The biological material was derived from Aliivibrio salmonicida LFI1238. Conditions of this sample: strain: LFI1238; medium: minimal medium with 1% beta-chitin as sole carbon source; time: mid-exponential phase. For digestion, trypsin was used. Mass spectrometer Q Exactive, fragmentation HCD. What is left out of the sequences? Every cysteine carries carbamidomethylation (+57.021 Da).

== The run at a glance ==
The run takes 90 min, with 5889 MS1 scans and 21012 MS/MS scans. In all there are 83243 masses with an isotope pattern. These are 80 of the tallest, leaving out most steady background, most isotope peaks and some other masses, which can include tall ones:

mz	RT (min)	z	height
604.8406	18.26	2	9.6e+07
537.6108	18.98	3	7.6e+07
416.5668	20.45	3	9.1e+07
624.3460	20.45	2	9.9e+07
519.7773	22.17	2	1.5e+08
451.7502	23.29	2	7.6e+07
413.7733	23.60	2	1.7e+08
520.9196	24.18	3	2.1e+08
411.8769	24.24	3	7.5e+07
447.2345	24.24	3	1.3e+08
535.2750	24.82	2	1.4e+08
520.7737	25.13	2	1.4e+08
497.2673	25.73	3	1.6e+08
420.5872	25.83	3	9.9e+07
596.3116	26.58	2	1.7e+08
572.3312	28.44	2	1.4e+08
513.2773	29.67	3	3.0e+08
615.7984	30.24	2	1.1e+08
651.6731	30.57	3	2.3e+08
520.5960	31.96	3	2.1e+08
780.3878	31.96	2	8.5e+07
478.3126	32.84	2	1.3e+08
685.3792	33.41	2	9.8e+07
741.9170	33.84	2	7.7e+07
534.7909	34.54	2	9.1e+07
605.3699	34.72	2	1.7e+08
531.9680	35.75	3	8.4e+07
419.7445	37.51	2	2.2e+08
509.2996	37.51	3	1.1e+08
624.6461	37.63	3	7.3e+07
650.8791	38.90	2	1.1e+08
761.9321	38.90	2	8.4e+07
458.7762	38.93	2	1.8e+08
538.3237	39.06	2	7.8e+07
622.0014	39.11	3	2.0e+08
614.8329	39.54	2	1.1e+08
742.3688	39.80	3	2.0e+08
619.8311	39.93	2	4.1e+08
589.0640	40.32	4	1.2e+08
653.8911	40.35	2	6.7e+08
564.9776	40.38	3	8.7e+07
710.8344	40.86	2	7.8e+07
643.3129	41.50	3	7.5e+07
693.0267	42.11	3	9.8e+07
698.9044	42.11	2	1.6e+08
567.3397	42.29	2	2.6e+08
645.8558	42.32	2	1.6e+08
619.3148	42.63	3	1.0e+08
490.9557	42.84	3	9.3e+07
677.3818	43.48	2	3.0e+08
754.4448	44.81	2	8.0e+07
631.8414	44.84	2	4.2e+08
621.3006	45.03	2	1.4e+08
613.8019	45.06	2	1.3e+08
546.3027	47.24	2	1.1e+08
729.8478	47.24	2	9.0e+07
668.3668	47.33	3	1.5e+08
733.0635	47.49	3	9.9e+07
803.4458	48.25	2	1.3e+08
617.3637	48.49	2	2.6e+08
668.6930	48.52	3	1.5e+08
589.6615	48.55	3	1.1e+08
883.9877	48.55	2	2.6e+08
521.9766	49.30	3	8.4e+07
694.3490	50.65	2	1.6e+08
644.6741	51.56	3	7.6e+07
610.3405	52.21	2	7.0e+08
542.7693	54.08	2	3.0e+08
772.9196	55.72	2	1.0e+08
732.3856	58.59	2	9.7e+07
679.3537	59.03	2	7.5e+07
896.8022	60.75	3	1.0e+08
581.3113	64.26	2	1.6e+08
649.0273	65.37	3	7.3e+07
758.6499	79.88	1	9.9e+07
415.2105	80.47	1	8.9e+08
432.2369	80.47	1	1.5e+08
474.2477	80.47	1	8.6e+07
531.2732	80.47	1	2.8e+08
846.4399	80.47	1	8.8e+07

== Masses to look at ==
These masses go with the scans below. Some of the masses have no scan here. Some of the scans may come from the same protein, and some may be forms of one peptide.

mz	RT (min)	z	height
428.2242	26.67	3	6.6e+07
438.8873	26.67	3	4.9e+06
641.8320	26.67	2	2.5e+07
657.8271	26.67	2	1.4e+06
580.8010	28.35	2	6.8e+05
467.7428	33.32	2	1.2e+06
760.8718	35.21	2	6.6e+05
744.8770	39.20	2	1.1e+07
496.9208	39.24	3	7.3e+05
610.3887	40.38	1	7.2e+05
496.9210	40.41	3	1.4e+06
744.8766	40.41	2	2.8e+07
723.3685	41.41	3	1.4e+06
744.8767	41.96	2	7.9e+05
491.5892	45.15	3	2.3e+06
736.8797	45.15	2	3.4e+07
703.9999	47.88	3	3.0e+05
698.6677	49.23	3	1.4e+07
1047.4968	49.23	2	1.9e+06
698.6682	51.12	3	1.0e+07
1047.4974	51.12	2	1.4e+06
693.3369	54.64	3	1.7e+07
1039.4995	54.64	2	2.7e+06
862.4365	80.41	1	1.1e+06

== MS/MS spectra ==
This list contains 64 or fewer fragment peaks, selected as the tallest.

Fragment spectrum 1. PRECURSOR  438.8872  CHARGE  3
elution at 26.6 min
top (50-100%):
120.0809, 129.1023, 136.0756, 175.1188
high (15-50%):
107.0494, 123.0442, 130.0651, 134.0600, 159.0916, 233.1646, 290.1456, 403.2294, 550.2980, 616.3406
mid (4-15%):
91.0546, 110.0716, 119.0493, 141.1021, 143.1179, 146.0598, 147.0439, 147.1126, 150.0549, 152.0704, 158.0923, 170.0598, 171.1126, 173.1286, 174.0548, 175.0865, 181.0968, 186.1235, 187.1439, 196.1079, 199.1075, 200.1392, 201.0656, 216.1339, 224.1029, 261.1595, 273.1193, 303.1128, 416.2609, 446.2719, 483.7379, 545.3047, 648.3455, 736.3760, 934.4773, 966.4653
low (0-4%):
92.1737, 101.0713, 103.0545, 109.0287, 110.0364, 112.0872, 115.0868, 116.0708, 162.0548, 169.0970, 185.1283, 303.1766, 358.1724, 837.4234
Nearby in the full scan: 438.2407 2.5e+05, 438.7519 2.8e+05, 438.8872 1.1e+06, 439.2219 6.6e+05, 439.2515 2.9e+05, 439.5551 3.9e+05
Candidate: no reliable match

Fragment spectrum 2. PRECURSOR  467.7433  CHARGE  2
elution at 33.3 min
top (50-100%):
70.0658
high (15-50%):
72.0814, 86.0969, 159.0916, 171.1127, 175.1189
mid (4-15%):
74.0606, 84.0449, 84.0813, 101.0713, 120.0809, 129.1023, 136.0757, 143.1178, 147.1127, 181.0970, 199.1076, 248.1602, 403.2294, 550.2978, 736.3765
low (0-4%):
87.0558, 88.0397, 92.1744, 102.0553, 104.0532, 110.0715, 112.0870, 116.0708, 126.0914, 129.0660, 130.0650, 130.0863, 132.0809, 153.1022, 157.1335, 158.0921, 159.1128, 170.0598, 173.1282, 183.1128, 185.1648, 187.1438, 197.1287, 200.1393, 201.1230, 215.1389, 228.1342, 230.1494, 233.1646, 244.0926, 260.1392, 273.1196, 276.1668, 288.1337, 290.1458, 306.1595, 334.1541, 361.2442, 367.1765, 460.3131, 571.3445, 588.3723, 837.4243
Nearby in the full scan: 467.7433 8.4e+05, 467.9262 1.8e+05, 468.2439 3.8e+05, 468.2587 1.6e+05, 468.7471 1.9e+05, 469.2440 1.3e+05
Candidate: PTWFIDR (confident, 99%)
Annotation: y1 +R (175.1189) | y2 +D (290.1458) | y3 +I (403.2294) | y4 +F (550.2978) | y5 +W (736.3765) | y6 +T (837.4243) | b2 +PT (199.1076) | y1-NH3 (158.0921) | y2-NH3 (273.1196) | b2-H2O (181.0970) | b3-H2O (367.1765) | a2 (171.1127) | int TW-CO (260.1392) | int TW (288.1337) | int WF-CO (306.1595) | int WF (334.1541) | immonium P (70.0658) | immonium T (74.0606) | immonium L/I (86.0969) | immonium D (88.0397) | immonium R-NH3 (112.0870) | immonium F (120.0809) | immonium W (159.0916)

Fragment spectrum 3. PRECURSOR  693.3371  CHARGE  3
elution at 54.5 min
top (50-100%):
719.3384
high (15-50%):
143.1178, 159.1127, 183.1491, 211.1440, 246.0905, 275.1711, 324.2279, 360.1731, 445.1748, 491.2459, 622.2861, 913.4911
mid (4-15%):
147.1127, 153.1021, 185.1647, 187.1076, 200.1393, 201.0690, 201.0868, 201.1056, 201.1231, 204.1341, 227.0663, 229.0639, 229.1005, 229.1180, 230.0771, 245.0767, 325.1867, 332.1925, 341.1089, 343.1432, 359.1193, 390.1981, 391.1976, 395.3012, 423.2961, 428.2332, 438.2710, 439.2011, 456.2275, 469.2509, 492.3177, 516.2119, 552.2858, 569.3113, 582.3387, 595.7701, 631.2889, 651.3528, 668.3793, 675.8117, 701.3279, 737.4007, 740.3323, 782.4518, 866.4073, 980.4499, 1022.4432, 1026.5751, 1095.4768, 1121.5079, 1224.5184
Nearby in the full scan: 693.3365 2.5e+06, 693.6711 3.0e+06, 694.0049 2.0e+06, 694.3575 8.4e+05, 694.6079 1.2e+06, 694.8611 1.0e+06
Candidate: MNPLLVSVEDNFPMTDAGK (confident, 99%)
Annotation: y1 +K (147.1127) | y2 +G (204.1341) | y3 +A (275.1711) | y4 +D (390.1981) | y5 +T (491.2459) | y6 +M (622.2861) | y7 +P (719.3384) | y7 2+ (360.1731) | y8 +F (866.4073) | y9 +N (980.4499) | y10 +D (1095.4768) | y11 +E (1224.5184) | b2 +MN (246.0905) | b3 +P (343.1432) | b4 +L (456.2275) | b5 +L (569.3113) | b6 +V (668.3793) | y2-NH3 (187.1076) | y7-H2O (701.3279) | b2-NH3 (229.0639) | b4-NH3 (439.2011) | b5-NH3 (552.2858) | b6-NH3 (651.3528) | b7-H2O (737.4007) | a4 (428.2332) | int PL-CO (183.1491) | int PM-CO (201.1056) | int VE-CO (201.1231) | int PL (211.1440) | int ED-H2O (227.0663) | int PM (229.1005) | int VE (229.1180) | int DN (230.0771) | int ED (245.0767) | int PLL (324.2279) | int NPL (325.1867) | int EDN-H2O (341.1089) | int EDN (359.1193) | int PLLV (423.2961) | int NPLL (438.2710) | int PMTD (445.1748) | int PMTDA (516.2119)

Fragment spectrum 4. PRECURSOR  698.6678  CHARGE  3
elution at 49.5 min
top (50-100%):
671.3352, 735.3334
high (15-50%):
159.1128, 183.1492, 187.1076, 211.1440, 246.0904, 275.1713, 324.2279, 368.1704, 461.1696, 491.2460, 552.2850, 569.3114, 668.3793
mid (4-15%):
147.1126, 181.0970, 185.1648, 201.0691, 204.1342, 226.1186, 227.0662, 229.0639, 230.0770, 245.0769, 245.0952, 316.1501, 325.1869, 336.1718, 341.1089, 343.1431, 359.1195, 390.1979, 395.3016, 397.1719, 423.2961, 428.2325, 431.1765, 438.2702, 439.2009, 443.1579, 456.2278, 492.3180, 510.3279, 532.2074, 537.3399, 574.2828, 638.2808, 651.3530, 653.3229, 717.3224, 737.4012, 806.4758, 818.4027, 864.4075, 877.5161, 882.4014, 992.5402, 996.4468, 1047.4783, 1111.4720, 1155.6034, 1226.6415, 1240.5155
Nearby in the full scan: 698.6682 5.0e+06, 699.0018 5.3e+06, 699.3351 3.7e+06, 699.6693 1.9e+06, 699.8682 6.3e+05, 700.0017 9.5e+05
Compared with scan 3, the neutral mass is about 15.99 Da heavier. Shared peaks include that scan's b4, b5, b6, y1, y2, y3, y4 and y5. Shifted by that mass, divided by the ion's charge: scan 3's y6 to 638.2808, y7 to 735.3334, y7 2+ to 368.1704, y8 to 882.4014, y9 to 996.4468.
Candidate: MNPLLVSVEDNFPM[+15.9949]TDAGK (confident, 99%)
Annotation: y1 +K (147.1126) | y2 +G (204.1342) | y3 +A (275.1713) | y4 +D (390.1979) | y5 +T (491.2460) | y6 +M[+15.9949] (638.2808) | y7 +P (735.3334) | y7 2+ (368.1704) | y8 +F (882.4014) | y9 +N (996.4468) | y10 +D (1111.4720) | y11 +E (1240.5155) | b2 +MN (246.0904) | b3 +P (343.1431) | b4 +L (456.2278) | b5 +L (569.3114) | b6 +V (668.3793) | y2-NH3 (187.1076) | y6-CH4SO (574.2828) | y7-CH4SO (671.3352) | y7-H2O (717.3224) | y7-CH4SO 2+ (336.1718) | y8-CH4SO (818.4027) | y10-CH4SO (1047.4783) | b2-NH3 (229.0639) | b4-NH3 (439.2009) | b5-NH3 (552.2850) | b6-NH3 (651.3530) | b7-H2O (737.4012) | a4 (428.2325) | int PL-CO (183.1492) | int PL (211.1440) | int ED-H2O (227.0662) | int DN (230.0770) | int ED (245.0769) | int PM[+15.9949] (245.0952) | int SVE (316.1501) | int PLL (324.2279) | int NPL (325.1869) | int EDN-H2O (341.1089) | int EDN (359.1195) | int PLLV (423.2961) | int SVED (431.1765) | int NPLL (438.2702) | int PM[+15.9949]TD (461.1696) | int PLLVS (510.3279) | int PM[+15.9949]TDA (532.2074)

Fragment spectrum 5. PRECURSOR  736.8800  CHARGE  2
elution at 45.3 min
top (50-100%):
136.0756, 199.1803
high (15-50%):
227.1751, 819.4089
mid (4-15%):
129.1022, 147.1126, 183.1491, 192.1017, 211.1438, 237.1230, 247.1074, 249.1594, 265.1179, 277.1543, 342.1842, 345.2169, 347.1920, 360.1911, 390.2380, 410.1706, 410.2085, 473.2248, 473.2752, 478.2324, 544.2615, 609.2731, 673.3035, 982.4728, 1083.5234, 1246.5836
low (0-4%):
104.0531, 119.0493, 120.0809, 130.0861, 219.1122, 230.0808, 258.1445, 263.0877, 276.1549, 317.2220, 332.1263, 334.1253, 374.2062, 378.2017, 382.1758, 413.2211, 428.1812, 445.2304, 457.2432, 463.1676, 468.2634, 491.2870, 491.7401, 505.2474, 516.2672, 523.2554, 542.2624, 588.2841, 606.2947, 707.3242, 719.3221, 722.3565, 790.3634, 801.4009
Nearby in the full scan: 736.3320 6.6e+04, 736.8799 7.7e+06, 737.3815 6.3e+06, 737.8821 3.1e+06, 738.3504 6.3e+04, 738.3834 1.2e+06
Candidate: LIYTYPLMMAEK (confident, 99%)
Annotation: y1 +K (147.1126) | y2 +E (276.1549) | y3 +A (347.1920) | y4 +M (478.2324) | y5 +M (609.2731) | y6 +L (722.3565) | y7 +P (819.4089) | y7 2+ (410.2085) | y8 +Y (982.4728) | y8 2+ (491.7401) | y9 +T (1083.5234) | y9 2+ (542.2624) | y10 +Y (1246.5836) | b2 +LI (227.1751) | b3 +Y (390.2380) | b4 +T (491.2870) | y1-H2O (129.1022) | y1-NH3 (130.0861) | y2-H2O (258.1445) | y7-H2O (801.4009) | b4-H2O (473.2752) | a2 (199.1803) | int PL-CO (183.1491) | int PL (211.1438) | int YT-CO (237.1230) | int YT-H2O (247.1074) | int IY-CO (249.1594) | int MM (263.0877) | int YT (265.1179) | int IY (277.1543) | int MAE (332.1263) | int MMA (334.1253) | int PLM (342.1842) | int IYT-H2O (360.1911) | int YPL (374.2062) | int IYT (378.2017) | int YTY-H2O (410.1706) | int YTY (428.1812) | int MMAE (463.1676) | int PLMM (473.2248) | int YPLM (505.2474) | int PLMMA (544.2615) | int PLMMAE (673.3035) | immonium M (104.0531) | immonium Y (136.0756)

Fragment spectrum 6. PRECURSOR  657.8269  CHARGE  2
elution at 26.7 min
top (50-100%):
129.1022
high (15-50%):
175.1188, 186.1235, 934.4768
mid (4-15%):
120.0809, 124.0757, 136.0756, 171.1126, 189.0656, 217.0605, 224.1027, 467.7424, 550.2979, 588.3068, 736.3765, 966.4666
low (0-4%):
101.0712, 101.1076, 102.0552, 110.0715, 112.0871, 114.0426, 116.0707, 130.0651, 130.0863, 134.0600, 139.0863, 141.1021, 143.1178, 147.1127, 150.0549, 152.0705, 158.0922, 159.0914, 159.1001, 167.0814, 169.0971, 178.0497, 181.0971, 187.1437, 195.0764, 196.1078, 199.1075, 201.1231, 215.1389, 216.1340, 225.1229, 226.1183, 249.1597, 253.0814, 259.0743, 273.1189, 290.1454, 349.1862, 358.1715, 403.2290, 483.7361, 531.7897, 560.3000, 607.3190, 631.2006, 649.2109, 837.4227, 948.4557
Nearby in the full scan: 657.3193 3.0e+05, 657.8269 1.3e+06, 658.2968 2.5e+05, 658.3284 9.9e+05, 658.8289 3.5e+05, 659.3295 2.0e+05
Candidate: none found

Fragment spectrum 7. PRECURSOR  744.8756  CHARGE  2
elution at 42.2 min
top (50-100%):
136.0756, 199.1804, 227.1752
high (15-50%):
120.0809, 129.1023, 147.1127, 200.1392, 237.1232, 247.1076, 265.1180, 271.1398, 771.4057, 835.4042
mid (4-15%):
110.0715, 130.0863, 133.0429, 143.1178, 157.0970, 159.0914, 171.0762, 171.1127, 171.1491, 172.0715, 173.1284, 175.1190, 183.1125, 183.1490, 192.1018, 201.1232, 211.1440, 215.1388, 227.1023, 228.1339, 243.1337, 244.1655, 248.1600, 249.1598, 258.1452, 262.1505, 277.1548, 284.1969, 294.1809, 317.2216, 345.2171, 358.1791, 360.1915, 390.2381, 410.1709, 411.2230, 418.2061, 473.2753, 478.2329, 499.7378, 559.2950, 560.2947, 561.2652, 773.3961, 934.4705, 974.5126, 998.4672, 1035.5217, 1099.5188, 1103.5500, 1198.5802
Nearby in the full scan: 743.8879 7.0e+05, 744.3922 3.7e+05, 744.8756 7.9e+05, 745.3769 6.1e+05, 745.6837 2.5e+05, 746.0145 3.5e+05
Compared with scan 5, this peptide measures about 15.99 Da heavier. Recurring here: scan 5's b2, b3, y1 and y4. Shifted by that mass, divided by the ion's charge: that scan's y7 to 835.4042, y7 2+ to 418.2061, y8 to 998.4672, y8 2+ to 499.7378, y9 to 1099.5188.
Candidate: LIYTYPLM[+15.9949]MAEK (probable, 95%) / LIYTYPLMM[+15.9949]AEK (unlikely, 5%)
Annotation (best match): y1 +K (147.1127) | y4 +MAE (478.2329) | y7 +PLM[+15.9949] (835.4042) | y7 2+ (418.2061) | y8 +Y (998.4672) | y8 2+ (499.7378) | y9 +T (1099.5188) | b2 +LI (227.1752) | b3 +Y (390.2381) | y1-H2O (129.1023) | y1-NH3 (130.0863) | y2-H2O (258.1452) | y7-CH4SO (771.4057) | y8-CH4SO (934.4705) | y9-CH4SO (1035.5217) | y10-CH4SO (1198.5802) | b4-H2O (473.2753) | a2 (199.1804) | int PL-CO (183.1490) | int PL (211.1440) | int YT-CO (237.1232) | int YT-H2O (247.1076) | int IY-CO (249.1598) | int YT (265.1180) | int IY (277.1548) | int PLM[+15.9949] (358.1791) | immonium Y (136.0756)

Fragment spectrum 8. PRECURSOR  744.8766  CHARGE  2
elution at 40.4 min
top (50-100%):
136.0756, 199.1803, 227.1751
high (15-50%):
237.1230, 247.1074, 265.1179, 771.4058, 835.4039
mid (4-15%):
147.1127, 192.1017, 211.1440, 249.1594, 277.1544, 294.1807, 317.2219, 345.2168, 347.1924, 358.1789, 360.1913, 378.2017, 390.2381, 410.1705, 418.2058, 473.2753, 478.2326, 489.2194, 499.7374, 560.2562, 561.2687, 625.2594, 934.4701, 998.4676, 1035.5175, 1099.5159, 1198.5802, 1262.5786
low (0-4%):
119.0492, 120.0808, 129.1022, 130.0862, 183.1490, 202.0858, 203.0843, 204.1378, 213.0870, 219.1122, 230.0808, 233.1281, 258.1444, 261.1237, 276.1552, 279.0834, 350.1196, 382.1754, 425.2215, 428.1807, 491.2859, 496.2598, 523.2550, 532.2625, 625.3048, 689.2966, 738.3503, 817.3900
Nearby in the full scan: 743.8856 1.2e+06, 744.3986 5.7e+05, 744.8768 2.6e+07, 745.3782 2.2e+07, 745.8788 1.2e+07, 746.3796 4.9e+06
Same precursor as scan 7, but 2 min earlier. The peaks in common include that scan's b3, y1, y4, y7, y7 2+, y8, y8 2+ and y9.
Candidate: LIYTYPLM[+15.9949]MAEK (probable, 95%)
Annotation: y1 +K (147.1127) | y2 +E (276.1552) | y3 +A (347.1924) | y4 +M (478.2326) | y6 +LM[+15.9949] (738.3503) | y7 +P (835.4039) | y7 2+ (418.2058) | y8 +Y (998.4676) | y8 2+ (499.7374) | y9 +T (1099.5159) | y10 +Y (1262.5786) | b2 +LI (227.1751) | b3 +Y (390.2381) | b4 +T (491.2859) | y1-H2O (129.1022) | y1-NH3 (130.0862) | y2-H2O (258.1444) | y5-CH4SO (561.2687) | y7-CH4SO (771.4058) | y7-H2O (817.3900) | y8-CH4SO (934.4701) | y9-CH4SO (1035.5175) | y10-CH4SO (1198.5802) | b4-H2O (473.2753) | a2 (199.1803) | int PL-CO (183.1490) | int MA (203.0843) | int PL (211.1440) | int YP-CO (233.1281) | int YT-CO (237.1230) | int YT-H2O (247.1074) | int IY-CO (249.1594) | int YP (261.1237) | int YT (265.1179) | int IY (277.1544) | int M[+15.9949]M (279.0834) | int M[+15.9949]MA (350.1196) | int PLM[+15.9949] (358.1789) | int IYT-H2O (360.1913) | int IYT (378.2017) | int YTY-H2O (410.1705) | int YTY (428.1807) | int PLM[+15.9949]M (489.2194) | int PLM[+15.9949]MA (560.2562) | int PLM[+15.9949]MAE (689.2966) | immonium Y (136.0756)

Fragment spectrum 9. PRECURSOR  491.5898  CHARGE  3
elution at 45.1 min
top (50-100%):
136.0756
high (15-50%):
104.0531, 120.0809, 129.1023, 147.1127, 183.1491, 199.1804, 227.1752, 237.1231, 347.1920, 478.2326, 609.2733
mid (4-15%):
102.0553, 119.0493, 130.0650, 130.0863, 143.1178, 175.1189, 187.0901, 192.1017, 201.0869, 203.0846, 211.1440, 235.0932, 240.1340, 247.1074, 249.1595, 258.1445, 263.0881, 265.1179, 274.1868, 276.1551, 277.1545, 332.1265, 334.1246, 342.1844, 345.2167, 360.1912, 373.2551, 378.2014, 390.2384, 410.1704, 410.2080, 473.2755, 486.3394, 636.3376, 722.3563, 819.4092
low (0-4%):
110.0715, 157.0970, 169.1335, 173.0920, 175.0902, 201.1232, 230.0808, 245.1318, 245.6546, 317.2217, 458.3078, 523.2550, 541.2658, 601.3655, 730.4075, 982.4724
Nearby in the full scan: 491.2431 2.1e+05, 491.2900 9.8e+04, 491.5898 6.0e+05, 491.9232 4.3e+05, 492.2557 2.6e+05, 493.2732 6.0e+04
The same neutral mass as scan 5, in a different charge state and at about the same time. Recurring here: scan 5's y2, y3, y4, y5, y6, y7, y7 2+ and y8.
Candidate: LIYTYPLMMAEK (confident, 99%)
Annotation: y1 +K (147.1127) | y2 +E (276.1551) | y3 +A (347.1920) | y4 +M (478.2326) | y5 +M (609.2733) | y6 +L (722.3563) | y7 +P (819.4092) | y7 2+ (410.2080) | y8 +Y (982.4724) | b2 +LI (227.1752) | b3 +Y (390.2384) | y1-H2O (129.1023) | y1-NH3 (130.0863) | y2-H2O (258.1445) | b4-H2O (473.2755) | b5-H2O (636.3376) | a2 (199.1804) | int AE-CO (173.0920) | int MA-CO (175.0902) | int PL-CO (183.1491) | int AE (201.0869) | int MA (203.0846) | int PL (211.1440) | int MM-CO (235.0932) | int YT-CO (237.1231) | int LM (245.1318) | int YT-H2O (247.1074) | int IY-CO (249.1595) | int MM (263.0881) | int YT (265.1179) | int IY (277.1545) | int MAE (332.1265) | int MMA (334.1246) | int PLM (342.1844) | int IYT-H2O (360.1912) | int IYT (378.2014) | int IYTY (541.2658) | immonium E (102.0553) | immonium M (104.0531) | immonium Y (136.0756)
Likely interfering peptide: AKLESLVEDLVVR (3+), giving y1 (175.1189) | y2 (274.1868) | y3 (373.2551) | y4 (486.3394) | y5 (601.3655) | y6 (730.4075)

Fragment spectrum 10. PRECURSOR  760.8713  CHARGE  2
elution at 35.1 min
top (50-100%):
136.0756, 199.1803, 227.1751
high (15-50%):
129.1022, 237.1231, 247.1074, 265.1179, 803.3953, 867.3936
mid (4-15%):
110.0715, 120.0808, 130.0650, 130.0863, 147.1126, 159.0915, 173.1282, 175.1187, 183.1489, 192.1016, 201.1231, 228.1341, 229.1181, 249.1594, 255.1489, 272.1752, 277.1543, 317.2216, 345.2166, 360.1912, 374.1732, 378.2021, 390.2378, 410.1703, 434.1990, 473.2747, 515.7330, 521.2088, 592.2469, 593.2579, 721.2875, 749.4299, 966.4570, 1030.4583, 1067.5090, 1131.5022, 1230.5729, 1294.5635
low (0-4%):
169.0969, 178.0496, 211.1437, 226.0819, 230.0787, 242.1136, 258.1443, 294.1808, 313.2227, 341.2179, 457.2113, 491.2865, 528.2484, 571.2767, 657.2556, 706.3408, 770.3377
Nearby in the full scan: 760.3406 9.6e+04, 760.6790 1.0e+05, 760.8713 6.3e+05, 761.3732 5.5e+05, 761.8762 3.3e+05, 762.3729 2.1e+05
Relative to scan 8, the neutral mass is about 31.99 Da heavier. Recurring here: that scan's b2, b3, b4 and y1. Moved by the same mass, divided by the ion's charge: scan 8's y6 to 770.3377, y7 to 867.3936, y7 2+ to 434.1990, y8 to 1030.4583, y8 2+ to 515.7330.
Candidate: LIYTYPLM[+31.9898]M[+15.9949]AEK (probable, 90%)
Annotation: y1 +K (147.1126) | y5 (657.2556) | y6 +L (770.3377) | y7 +P (867.3936) | y7 2+ (434.1990) | y8 +Y (1030.4583) | y8 2+ (515.7330) | y9 +T (1131.5022) | y10 +Y (1294.5635) | b2 +LI (227.1751) | b3 +Y (390.2378) | b4 +T (491.2865) | y1-H2O (129.1022) | y1-NH3 (130.0863) | y2-H2O (258.1443) | y5-CH4SO (593.2579) | y6-CH4SO (706.3408) | y7-CH4SO (803.3953) | y8-CH4SO (966.4570) | y9-CH4SO (1067.5090) | y10-CH4SO (1230.5729) | b4-H2O (473.2747) | a2 (199.1803) | int PL-CO (183.1489) | int PL (211.1437) | int YT-CO (237.1231) | int YT-H2O (247.1074) | int IY-CO (249.1594) | int YT (265.1179) | int IY (277.1543) | int IYT-H2O (360.1912) | int PLM[+31.9898] (374.1732) | int IYT (378.2021) | int PLM[+31.9898]M[+15.9949] (521.2088) | int PLM[+31.9898]M[+15.9949]A (592.2469) | int PLM[+31.9898]M[+15.9949]AE (721.2875) | immonium Y (136.0756)

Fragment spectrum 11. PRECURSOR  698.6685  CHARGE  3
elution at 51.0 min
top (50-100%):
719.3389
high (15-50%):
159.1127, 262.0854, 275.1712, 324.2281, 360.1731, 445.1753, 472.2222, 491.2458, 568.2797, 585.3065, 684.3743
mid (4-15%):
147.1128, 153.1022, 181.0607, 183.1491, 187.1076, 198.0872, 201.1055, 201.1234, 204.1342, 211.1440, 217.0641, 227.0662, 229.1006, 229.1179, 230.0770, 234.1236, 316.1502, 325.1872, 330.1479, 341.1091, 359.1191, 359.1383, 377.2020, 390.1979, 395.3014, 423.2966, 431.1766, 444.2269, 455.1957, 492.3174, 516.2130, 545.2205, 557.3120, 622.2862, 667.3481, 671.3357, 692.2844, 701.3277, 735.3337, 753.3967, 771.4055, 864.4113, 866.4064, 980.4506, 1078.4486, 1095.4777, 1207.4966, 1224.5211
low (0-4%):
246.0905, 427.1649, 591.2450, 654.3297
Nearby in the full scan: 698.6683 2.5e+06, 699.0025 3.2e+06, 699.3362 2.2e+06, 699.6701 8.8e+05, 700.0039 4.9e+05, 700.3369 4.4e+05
Same precursor as scan 4, but 2 min later. A modification may sit on another residue here, which would move the fragments between the two sites. Shared peaks include that scan's y1, y2, y3, y4 and y5.
Candidate: M[+15.9949]NPLLVSVEDNFPMTDAGK (confident, 99%)
Annotation: y1 +K (147.1128) | y2 +G (204.1342) | y3 +A (275.1712) | y4 +D (390.1979) | y5 +T (491.2458) | y6 +M (622.2862) | y7 +P (719.3389) | y7 2+ (360.1731) | y8 +F (866.4064) | y9 +N (980.4506) | y10 +D (1095.4777) | y11 +E (1224.5211) | b2 +M[+15.9949]N (262.0854) | b3 +P (359.1383) | b4 +L (472.2222) | b5 +L (585.3065) | b6 +V (684.3743) | b7 +S (771.4055) | y2-NH3 (187.1076) | y7-H2O (701.3277) | y10-NH3 (1078.4486) | y11-NH3 (1207.4966) | b2-CH4SO (198.0872) | b4-NH3 (455.1957) | b5-NH3 (568.2797) | b6-NH3 (667.3481) | b7-H2O (753.3967) | a4 (444.2269) | a5 (557.3120) | int PL-CO (183.1491) | int PM-CO (201.1055) | int VE-CO (201.1234) | int PL (211.1440) | int PM (229.1006) | int VE (229.1179) | int DN (230.0770) | int SVE (316.1502) | int PLL (324.2281) | int NPL (325.1872) | int PMT (330.1479) | int EDN-H2O (341.1091) | int EDN (359.1191) | int PLLV (423.2966) | int SVED (431.1766) | int PMTD (445.1753) | int PMTDA (516.2130)

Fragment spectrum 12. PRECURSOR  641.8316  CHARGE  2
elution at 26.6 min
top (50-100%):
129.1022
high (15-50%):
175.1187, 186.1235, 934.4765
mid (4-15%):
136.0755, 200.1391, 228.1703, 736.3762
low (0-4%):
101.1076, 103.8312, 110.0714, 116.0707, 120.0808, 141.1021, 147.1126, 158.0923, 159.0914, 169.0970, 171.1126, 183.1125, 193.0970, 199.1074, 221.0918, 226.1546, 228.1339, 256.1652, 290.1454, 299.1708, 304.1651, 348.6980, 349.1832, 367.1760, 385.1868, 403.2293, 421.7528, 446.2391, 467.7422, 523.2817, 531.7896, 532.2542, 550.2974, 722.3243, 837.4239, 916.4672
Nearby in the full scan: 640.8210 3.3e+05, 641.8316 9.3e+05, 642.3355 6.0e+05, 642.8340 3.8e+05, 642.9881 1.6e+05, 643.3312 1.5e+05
Against scan 2, this peptide measures about 348.18 Da heavier. Recurring here: scan 2's y1, y2, y3, y4, y5 and y6.
Candidate: YGKPTWFIDR (confident, 99%)
Annotation: y1 +R (175.1187) | y2 +D (290.1454) | y3 +I (403.2293) | y4 +F (550.2974) | y5 +W (736.3762) | y6 +T (837.4239) | y7 +P (934.4765) | y7 2+ (467.7422) | y8 2+ +K (531.7896) | b2 +YG (221.0918) | b3 +K (349.1832) | b4 +P (446.2391) | y1-NH3 (158.0923) | y7-H2O (916.4672) | y8-NH3 2+ (523.2817) | a2 (193.0970) | int PTW-H2O (367.1760) | int PTW (385.1868) | int PTWF (532.2542) | immonium K (101.1076) | immonium F (120.0808) | immonium Y (136.0755) | immonium W (159.0914)

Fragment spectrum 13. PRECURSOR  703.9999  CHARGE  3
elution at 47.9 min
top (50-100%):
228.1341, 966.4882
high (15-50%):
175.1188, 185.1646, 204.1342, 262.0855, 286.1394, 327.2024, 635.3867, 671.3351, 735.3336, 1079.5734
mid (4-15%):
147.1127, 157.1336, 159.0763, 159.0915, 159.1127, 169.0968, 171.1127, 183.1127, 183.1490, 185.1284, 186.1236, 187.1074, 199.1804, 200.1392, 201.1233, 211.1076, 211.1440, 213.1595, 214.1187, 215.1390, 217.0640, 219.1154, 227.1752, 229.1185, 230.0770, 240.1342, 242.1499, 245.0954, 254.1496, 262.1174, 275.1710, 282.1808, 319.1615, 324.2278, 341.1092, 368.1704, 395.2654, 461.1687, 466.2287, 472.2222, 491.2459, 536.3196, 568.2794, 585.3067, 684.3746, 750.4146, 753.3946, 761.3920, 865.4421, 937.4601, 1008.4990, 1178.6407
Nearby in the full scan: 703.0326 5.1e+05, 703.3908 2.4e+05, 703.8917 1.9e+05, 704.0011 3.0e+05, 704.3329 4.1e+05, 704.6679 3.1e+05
Relative to scan 11, this peptide measures about 15.99 Da heavier. Recurring here: scan 11's b2, b4, b5, b6, y1, y2, y3 and y5. Shifted by that mass, divided by the ion's charge: that scan's y7 to 735.3336, y7 2+ to 368.1704.
Candidate: M[+15.9949]NPLLVSVEDNFPM[+15.9949]TDAGK (confident, 99%)
Annotation: y1 +K (147.1127) | y2 +G (204.1342) | y3 +A (275.1710) | y5 +TD (491.2459) | y7 +PM[+15.9949] (735.3336) | y7 2+ (368.1704) | b2 +M[+15.9949]N (262.0855) | b4 +PL (472.2222) | b5 +L (585.3067) | b6 +V (684.3746) | y2-H2O (186.1236) | y2-NH3 (187.1074) | y7-CH4SO (671.3351) | b5-NH3 (568.2794) | b7-H2O (753.3946) | int PLL (324.2278) | int PM[+15.9949]TD (461.1687)
Likely interfering peptide: LNVITDDVFTIR (2+), giving y1 (175.1188) | b2 (228.1341) | b3 (327.2024) | y4 (536.3196) | y5 (635.3867) | y6 (750.4146) | y7 (865.4421) | y8 (966.4882) | y9 (1079.5734) | y10 (1178.6407)

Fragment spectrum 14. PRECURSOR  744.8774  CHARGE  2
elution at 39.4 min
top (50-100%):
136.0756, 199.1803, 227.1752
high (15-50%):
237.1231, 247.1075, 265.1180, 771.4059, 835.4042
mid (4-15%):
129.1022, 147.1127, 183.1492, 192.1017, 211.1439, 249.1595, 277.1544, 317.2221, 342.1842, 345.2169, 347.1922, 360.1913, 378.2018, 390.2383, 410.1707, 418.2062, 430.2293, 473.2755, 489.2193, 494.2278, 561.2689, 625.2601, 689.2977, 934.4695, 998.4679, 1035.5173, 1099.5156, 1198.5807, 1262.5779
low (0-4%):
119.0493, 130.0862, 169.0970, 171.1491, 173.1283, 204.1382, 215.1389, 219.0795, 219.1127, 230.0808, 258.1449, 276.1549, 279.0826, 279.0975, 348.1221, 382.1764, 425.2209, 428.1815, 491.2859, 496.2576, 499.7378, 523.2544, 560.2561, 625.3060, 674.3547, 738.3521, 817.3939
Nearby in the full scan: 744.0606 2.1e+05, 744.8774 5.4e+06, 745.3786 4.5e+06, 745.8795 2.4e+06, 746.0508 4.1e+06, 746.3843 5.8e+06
Same precursor as scan 8. A modification may sit on another residue here, which would move the fragments between the two sites. Recurring here: that scan's y3, y6, y7, y7 2+, y8, y8 2+, y9 and y10.
Candidate: LIYTYPLMM[+15.9949]AEK (confident, 98%)
Annotation: y1 +K (147.1127) | y2 +E (276.1549) | y3 +A (347.1922) | y4 +M[+15.9949] (494.2278) | y6 +LM (738.3521) | y7 +P (835.4042) | y7 2+ (418.2062) | y8 +Y (998.4679) | y8 2+ (499.7378) | y9 +T (1099.5156) | y10 +Y (1262.5779) | b2 +LI (227.1752) | b3 +Y (390.2383) | b4 +T (491.2859) | y1-H2O (129.1022) | y1-NH3 (130.0862) | y2-H2O (258.1449) | y4-CH4SO (430.2293) | y5-CH4SO (561.2689) | y6-CH4SO (674.3547) | y7-CH4SO (771.4059) | y7-H2O (817.3939) | y8-CH4SO (934.4695) | y9-CH4SO (1035.5173) | y10-CH4SO (1198.5807) | b4-H2O (473.2755) | a2 (199.1803) | int PL-CO (183.1492) | int PL (211.1439) | int M[+15.9949]A (219.0795) | int YT-CO (237.1231) | int YT-H2O (247.1075) | int IY-CO (249.1595) | int YT (265.1180) | int IY (277.1544) | int MM[+15.9949] (279.0826) | int PLM (342.1842) | int M[+15.9949]AE (348.1221) | int IYT-H2O (360.1913) | int IYT (378.2018) | int YTY-H2O (410.1707) | int YTY (428.1815) | int PLMM[+15.9949] (489.2193) | int PLMM[+15.9949]A (560.2561) | int PLMM[+15.9949]AE (689.2977) | immonium Y (136.0756)

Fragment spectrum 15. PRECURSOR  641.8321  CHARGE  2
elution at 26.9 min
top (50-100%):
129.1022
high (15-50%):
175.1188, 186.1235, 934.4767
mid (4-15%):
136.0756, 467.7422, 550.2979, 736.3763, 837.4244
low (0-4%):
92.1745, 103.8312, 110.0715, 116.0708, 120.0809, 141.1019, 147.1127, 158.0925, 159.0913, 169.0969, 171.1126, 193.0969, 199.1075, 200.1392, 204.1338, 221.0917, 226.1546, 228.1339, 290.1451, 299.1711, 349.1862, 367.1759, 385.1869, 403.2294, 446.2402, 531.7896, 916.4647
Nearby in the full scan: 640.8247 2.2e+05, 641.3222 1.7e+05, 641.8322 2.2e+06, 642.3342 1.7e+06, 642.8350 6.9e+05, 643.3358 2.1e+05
The same precursor as scan 12 and at about the same time. Shared peaks include that scan's y2, y3, y4, y5, y6, y7, y7 2+ and y8 2+.
Candidate: YGKPTWFIDR (confident, 99%)
Annotation: y1 +R (175.1188) | y2 +D (290.1451) | y3 +I (403.2294) | y4 +F (550.2979) | y5 +W (736.3763) | y6 +T (837.4244) | y7 +P (934.4767) | y7 2+ (467.7422) | y8 2+ +K (531.7896) | b2 +YG (221.0917) | b3 +K (349.1862) | b4 +P (446.2402) | y1-NH3 (158.0925) | y7-H2O (916.4647) | a2 (193.0969) | int PTW-H2O (367.1759) | int PTW (385.1869) | immonium F (120.0809) | immonium Y (136.0756) | immonium W (159.0913)

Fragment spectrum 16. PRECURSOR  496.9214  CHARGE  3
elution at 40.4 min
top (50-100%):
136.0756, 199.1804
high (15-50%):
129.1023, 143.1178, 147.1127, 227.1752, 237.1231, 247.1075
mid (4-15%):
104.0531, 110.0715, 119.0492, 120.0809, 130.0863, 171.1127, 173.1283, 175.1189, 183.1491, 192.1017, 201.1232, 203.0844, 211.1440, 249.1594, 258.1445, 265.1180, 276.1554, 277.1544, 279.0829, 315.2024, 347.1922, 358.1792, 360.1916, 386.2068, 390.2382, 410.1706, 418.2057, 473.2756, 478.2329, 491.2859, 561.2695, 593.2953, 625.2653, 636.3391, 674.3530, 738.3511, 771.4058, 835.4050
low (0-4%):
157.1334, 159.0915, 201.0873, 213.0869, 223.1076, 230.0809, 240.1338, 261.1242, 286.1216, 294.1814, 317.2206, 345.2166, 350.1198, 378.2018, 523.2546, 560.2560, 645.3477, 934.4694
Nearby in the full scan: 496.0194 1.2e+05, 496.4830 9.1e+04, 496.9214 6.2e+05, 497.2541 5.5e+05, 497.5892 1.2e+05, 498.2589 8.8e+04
Same neutral mass as scan 14, at another charge. A modification may sit on another residue here, which would move the fragments between the two sites. The peaks in common include scan 14's b3, b4, y1, y2, y3, y6, y7 and y7 2+.
Candidate: LIYTYPLM[+15.9949]MAEK (probable, 95%)
Annotation: y1 +K (147.1127) | y2 +E (276.1554) | y3 +A (347.1922) | y4 +M (478.2329) | y5 +M[+15.9949] (625.2653) | y6 +L (738.3511) | y7 +P (835.4050) | y7 2+ (418.2057) | b2 +LI (227.1752) | b3 +Y (390.2382) | b4 +T (491.2859) | y1-H2O (129.1023) | y1-NH3 (130.0863) | y2-H2O (258.1445) | y5-CH4SO (561.2695) | y6-CH4SO (674.3530) | y7-CH4SO (771.4058) | y7-CH4SO 2+ (386.2068) | y8-CH4SO (934.4694) | b4-H2O (473.2756) | b5-H2O (636.3391) | a2 (199.1804) | int PL-CO (183.1491) | int AE (201.0873) | int MA (203.0844) | int PL (211.1440) | int YT-CO (237.1231) | int YT-H2O (247.1075) | int IY-CO (249.1594) | int YP (261.1242) | int YT (265.1180) | int IY (277.1544) | int M[+15.9949]M (279.0829) | int M[+15.9949]MA (350.1198) | int PLM[+15.9949] (358.1792) | int IYT-H2O (360.1916) | int IYT (378.2018) | int PLM[+15.9949]MA (560.2560) | immonium M (104.0531) | immonium Y (136.0756)

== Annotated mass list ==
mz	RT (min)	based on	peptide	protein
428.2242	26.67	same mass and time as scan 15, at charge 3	YGKPTWFIDR	Putative outer membrane protein (B6EPC2)
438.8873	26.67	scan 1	not assigned	-
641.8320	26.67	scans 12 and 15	YGKPTWFIDR	Putative outer membrane protein (B6EPC2)
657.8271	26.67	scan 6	not assigned	-
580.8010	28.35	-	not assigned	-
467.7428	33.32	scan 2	PTWFIDR	Putative outer membrane protein (B6EPC2)
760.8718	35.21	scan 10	LIYTYPLM[+31.9898]M[+15.9949]AEK	Putative outer membrane protein (B6EPC2)
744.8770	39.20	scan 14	LIYTYPLMM[+15.9949]AEK	Putative outer membrane protein (B6EPC2)
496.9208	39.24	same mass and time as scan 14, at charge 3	LIYTYPLMM[+15.9949]AEK	Putative outer membrane protein (B6EPC2)
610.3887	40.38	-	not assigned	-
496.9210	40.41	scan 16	LIYTYPLM[+15.9949]MAEK	Putative outer membrane protein (B6EPC2)
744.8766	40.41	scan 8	LIYTYPLM[+15.9949]MAEK	Putative outer membrane protein (B6EPC2)
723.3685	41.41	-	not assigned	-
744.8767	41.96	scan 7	LIYTYPLM[+15.9949]MAEK (site uncertain)	Putative outer membrane protein (B6EPC2)
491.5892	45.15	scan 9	LIYTYPLMMAEK	Putative outer membrane protein (B6EPC2)
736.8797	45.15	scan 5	LIYTYPLMMAEK	Putative outer membrane protein (B6EPC2)
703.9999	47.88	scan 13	M[+15.9949]NPLLVSVEDNFPM[+15.9949]TDAGK	Putative outer membrane protein (B6EPC2)
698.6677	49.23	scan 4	MNPLLVSVEDNFPM[+15.9949]TDAGK	Putative outer membrane protein (B6EPC2)
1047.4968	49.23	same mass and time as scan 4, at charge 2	MNPLLVSVEDNFPM[+15.9949]TDAGK	Putative outer membrane protein (B6EPC2)
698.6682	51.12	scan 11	M[+15.9949]NPLLVSVEDNFPMTDAGK	Putative outer membrane protein (B6EPC2)
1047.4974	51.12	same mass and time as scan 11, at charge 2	M[+15.9949]NPLLVSVEDNFPMTDAGK	Putative outer membrane protein (B6EPC2)
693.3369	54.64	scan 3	MNPLLVSVEDNFPMTDAGK	Putative outer membrane protein (B6EPC2)
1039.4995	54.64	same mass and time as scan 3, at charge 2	MNPLLVSVEDNFPMTDAGK	Putative outer membrane protein (B6EPC2)
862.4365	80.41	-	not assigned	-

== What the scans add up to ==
- Scans 2, 3, 4, 5, 7, 8, 9, 10, 11, 12, 13, 14, 15 and 16: 4 peptides of Putative outer membrane protein (VSAL_I0165, B6EPC2). These scans cover residues 86-104 and 139-160 of its 367 residues.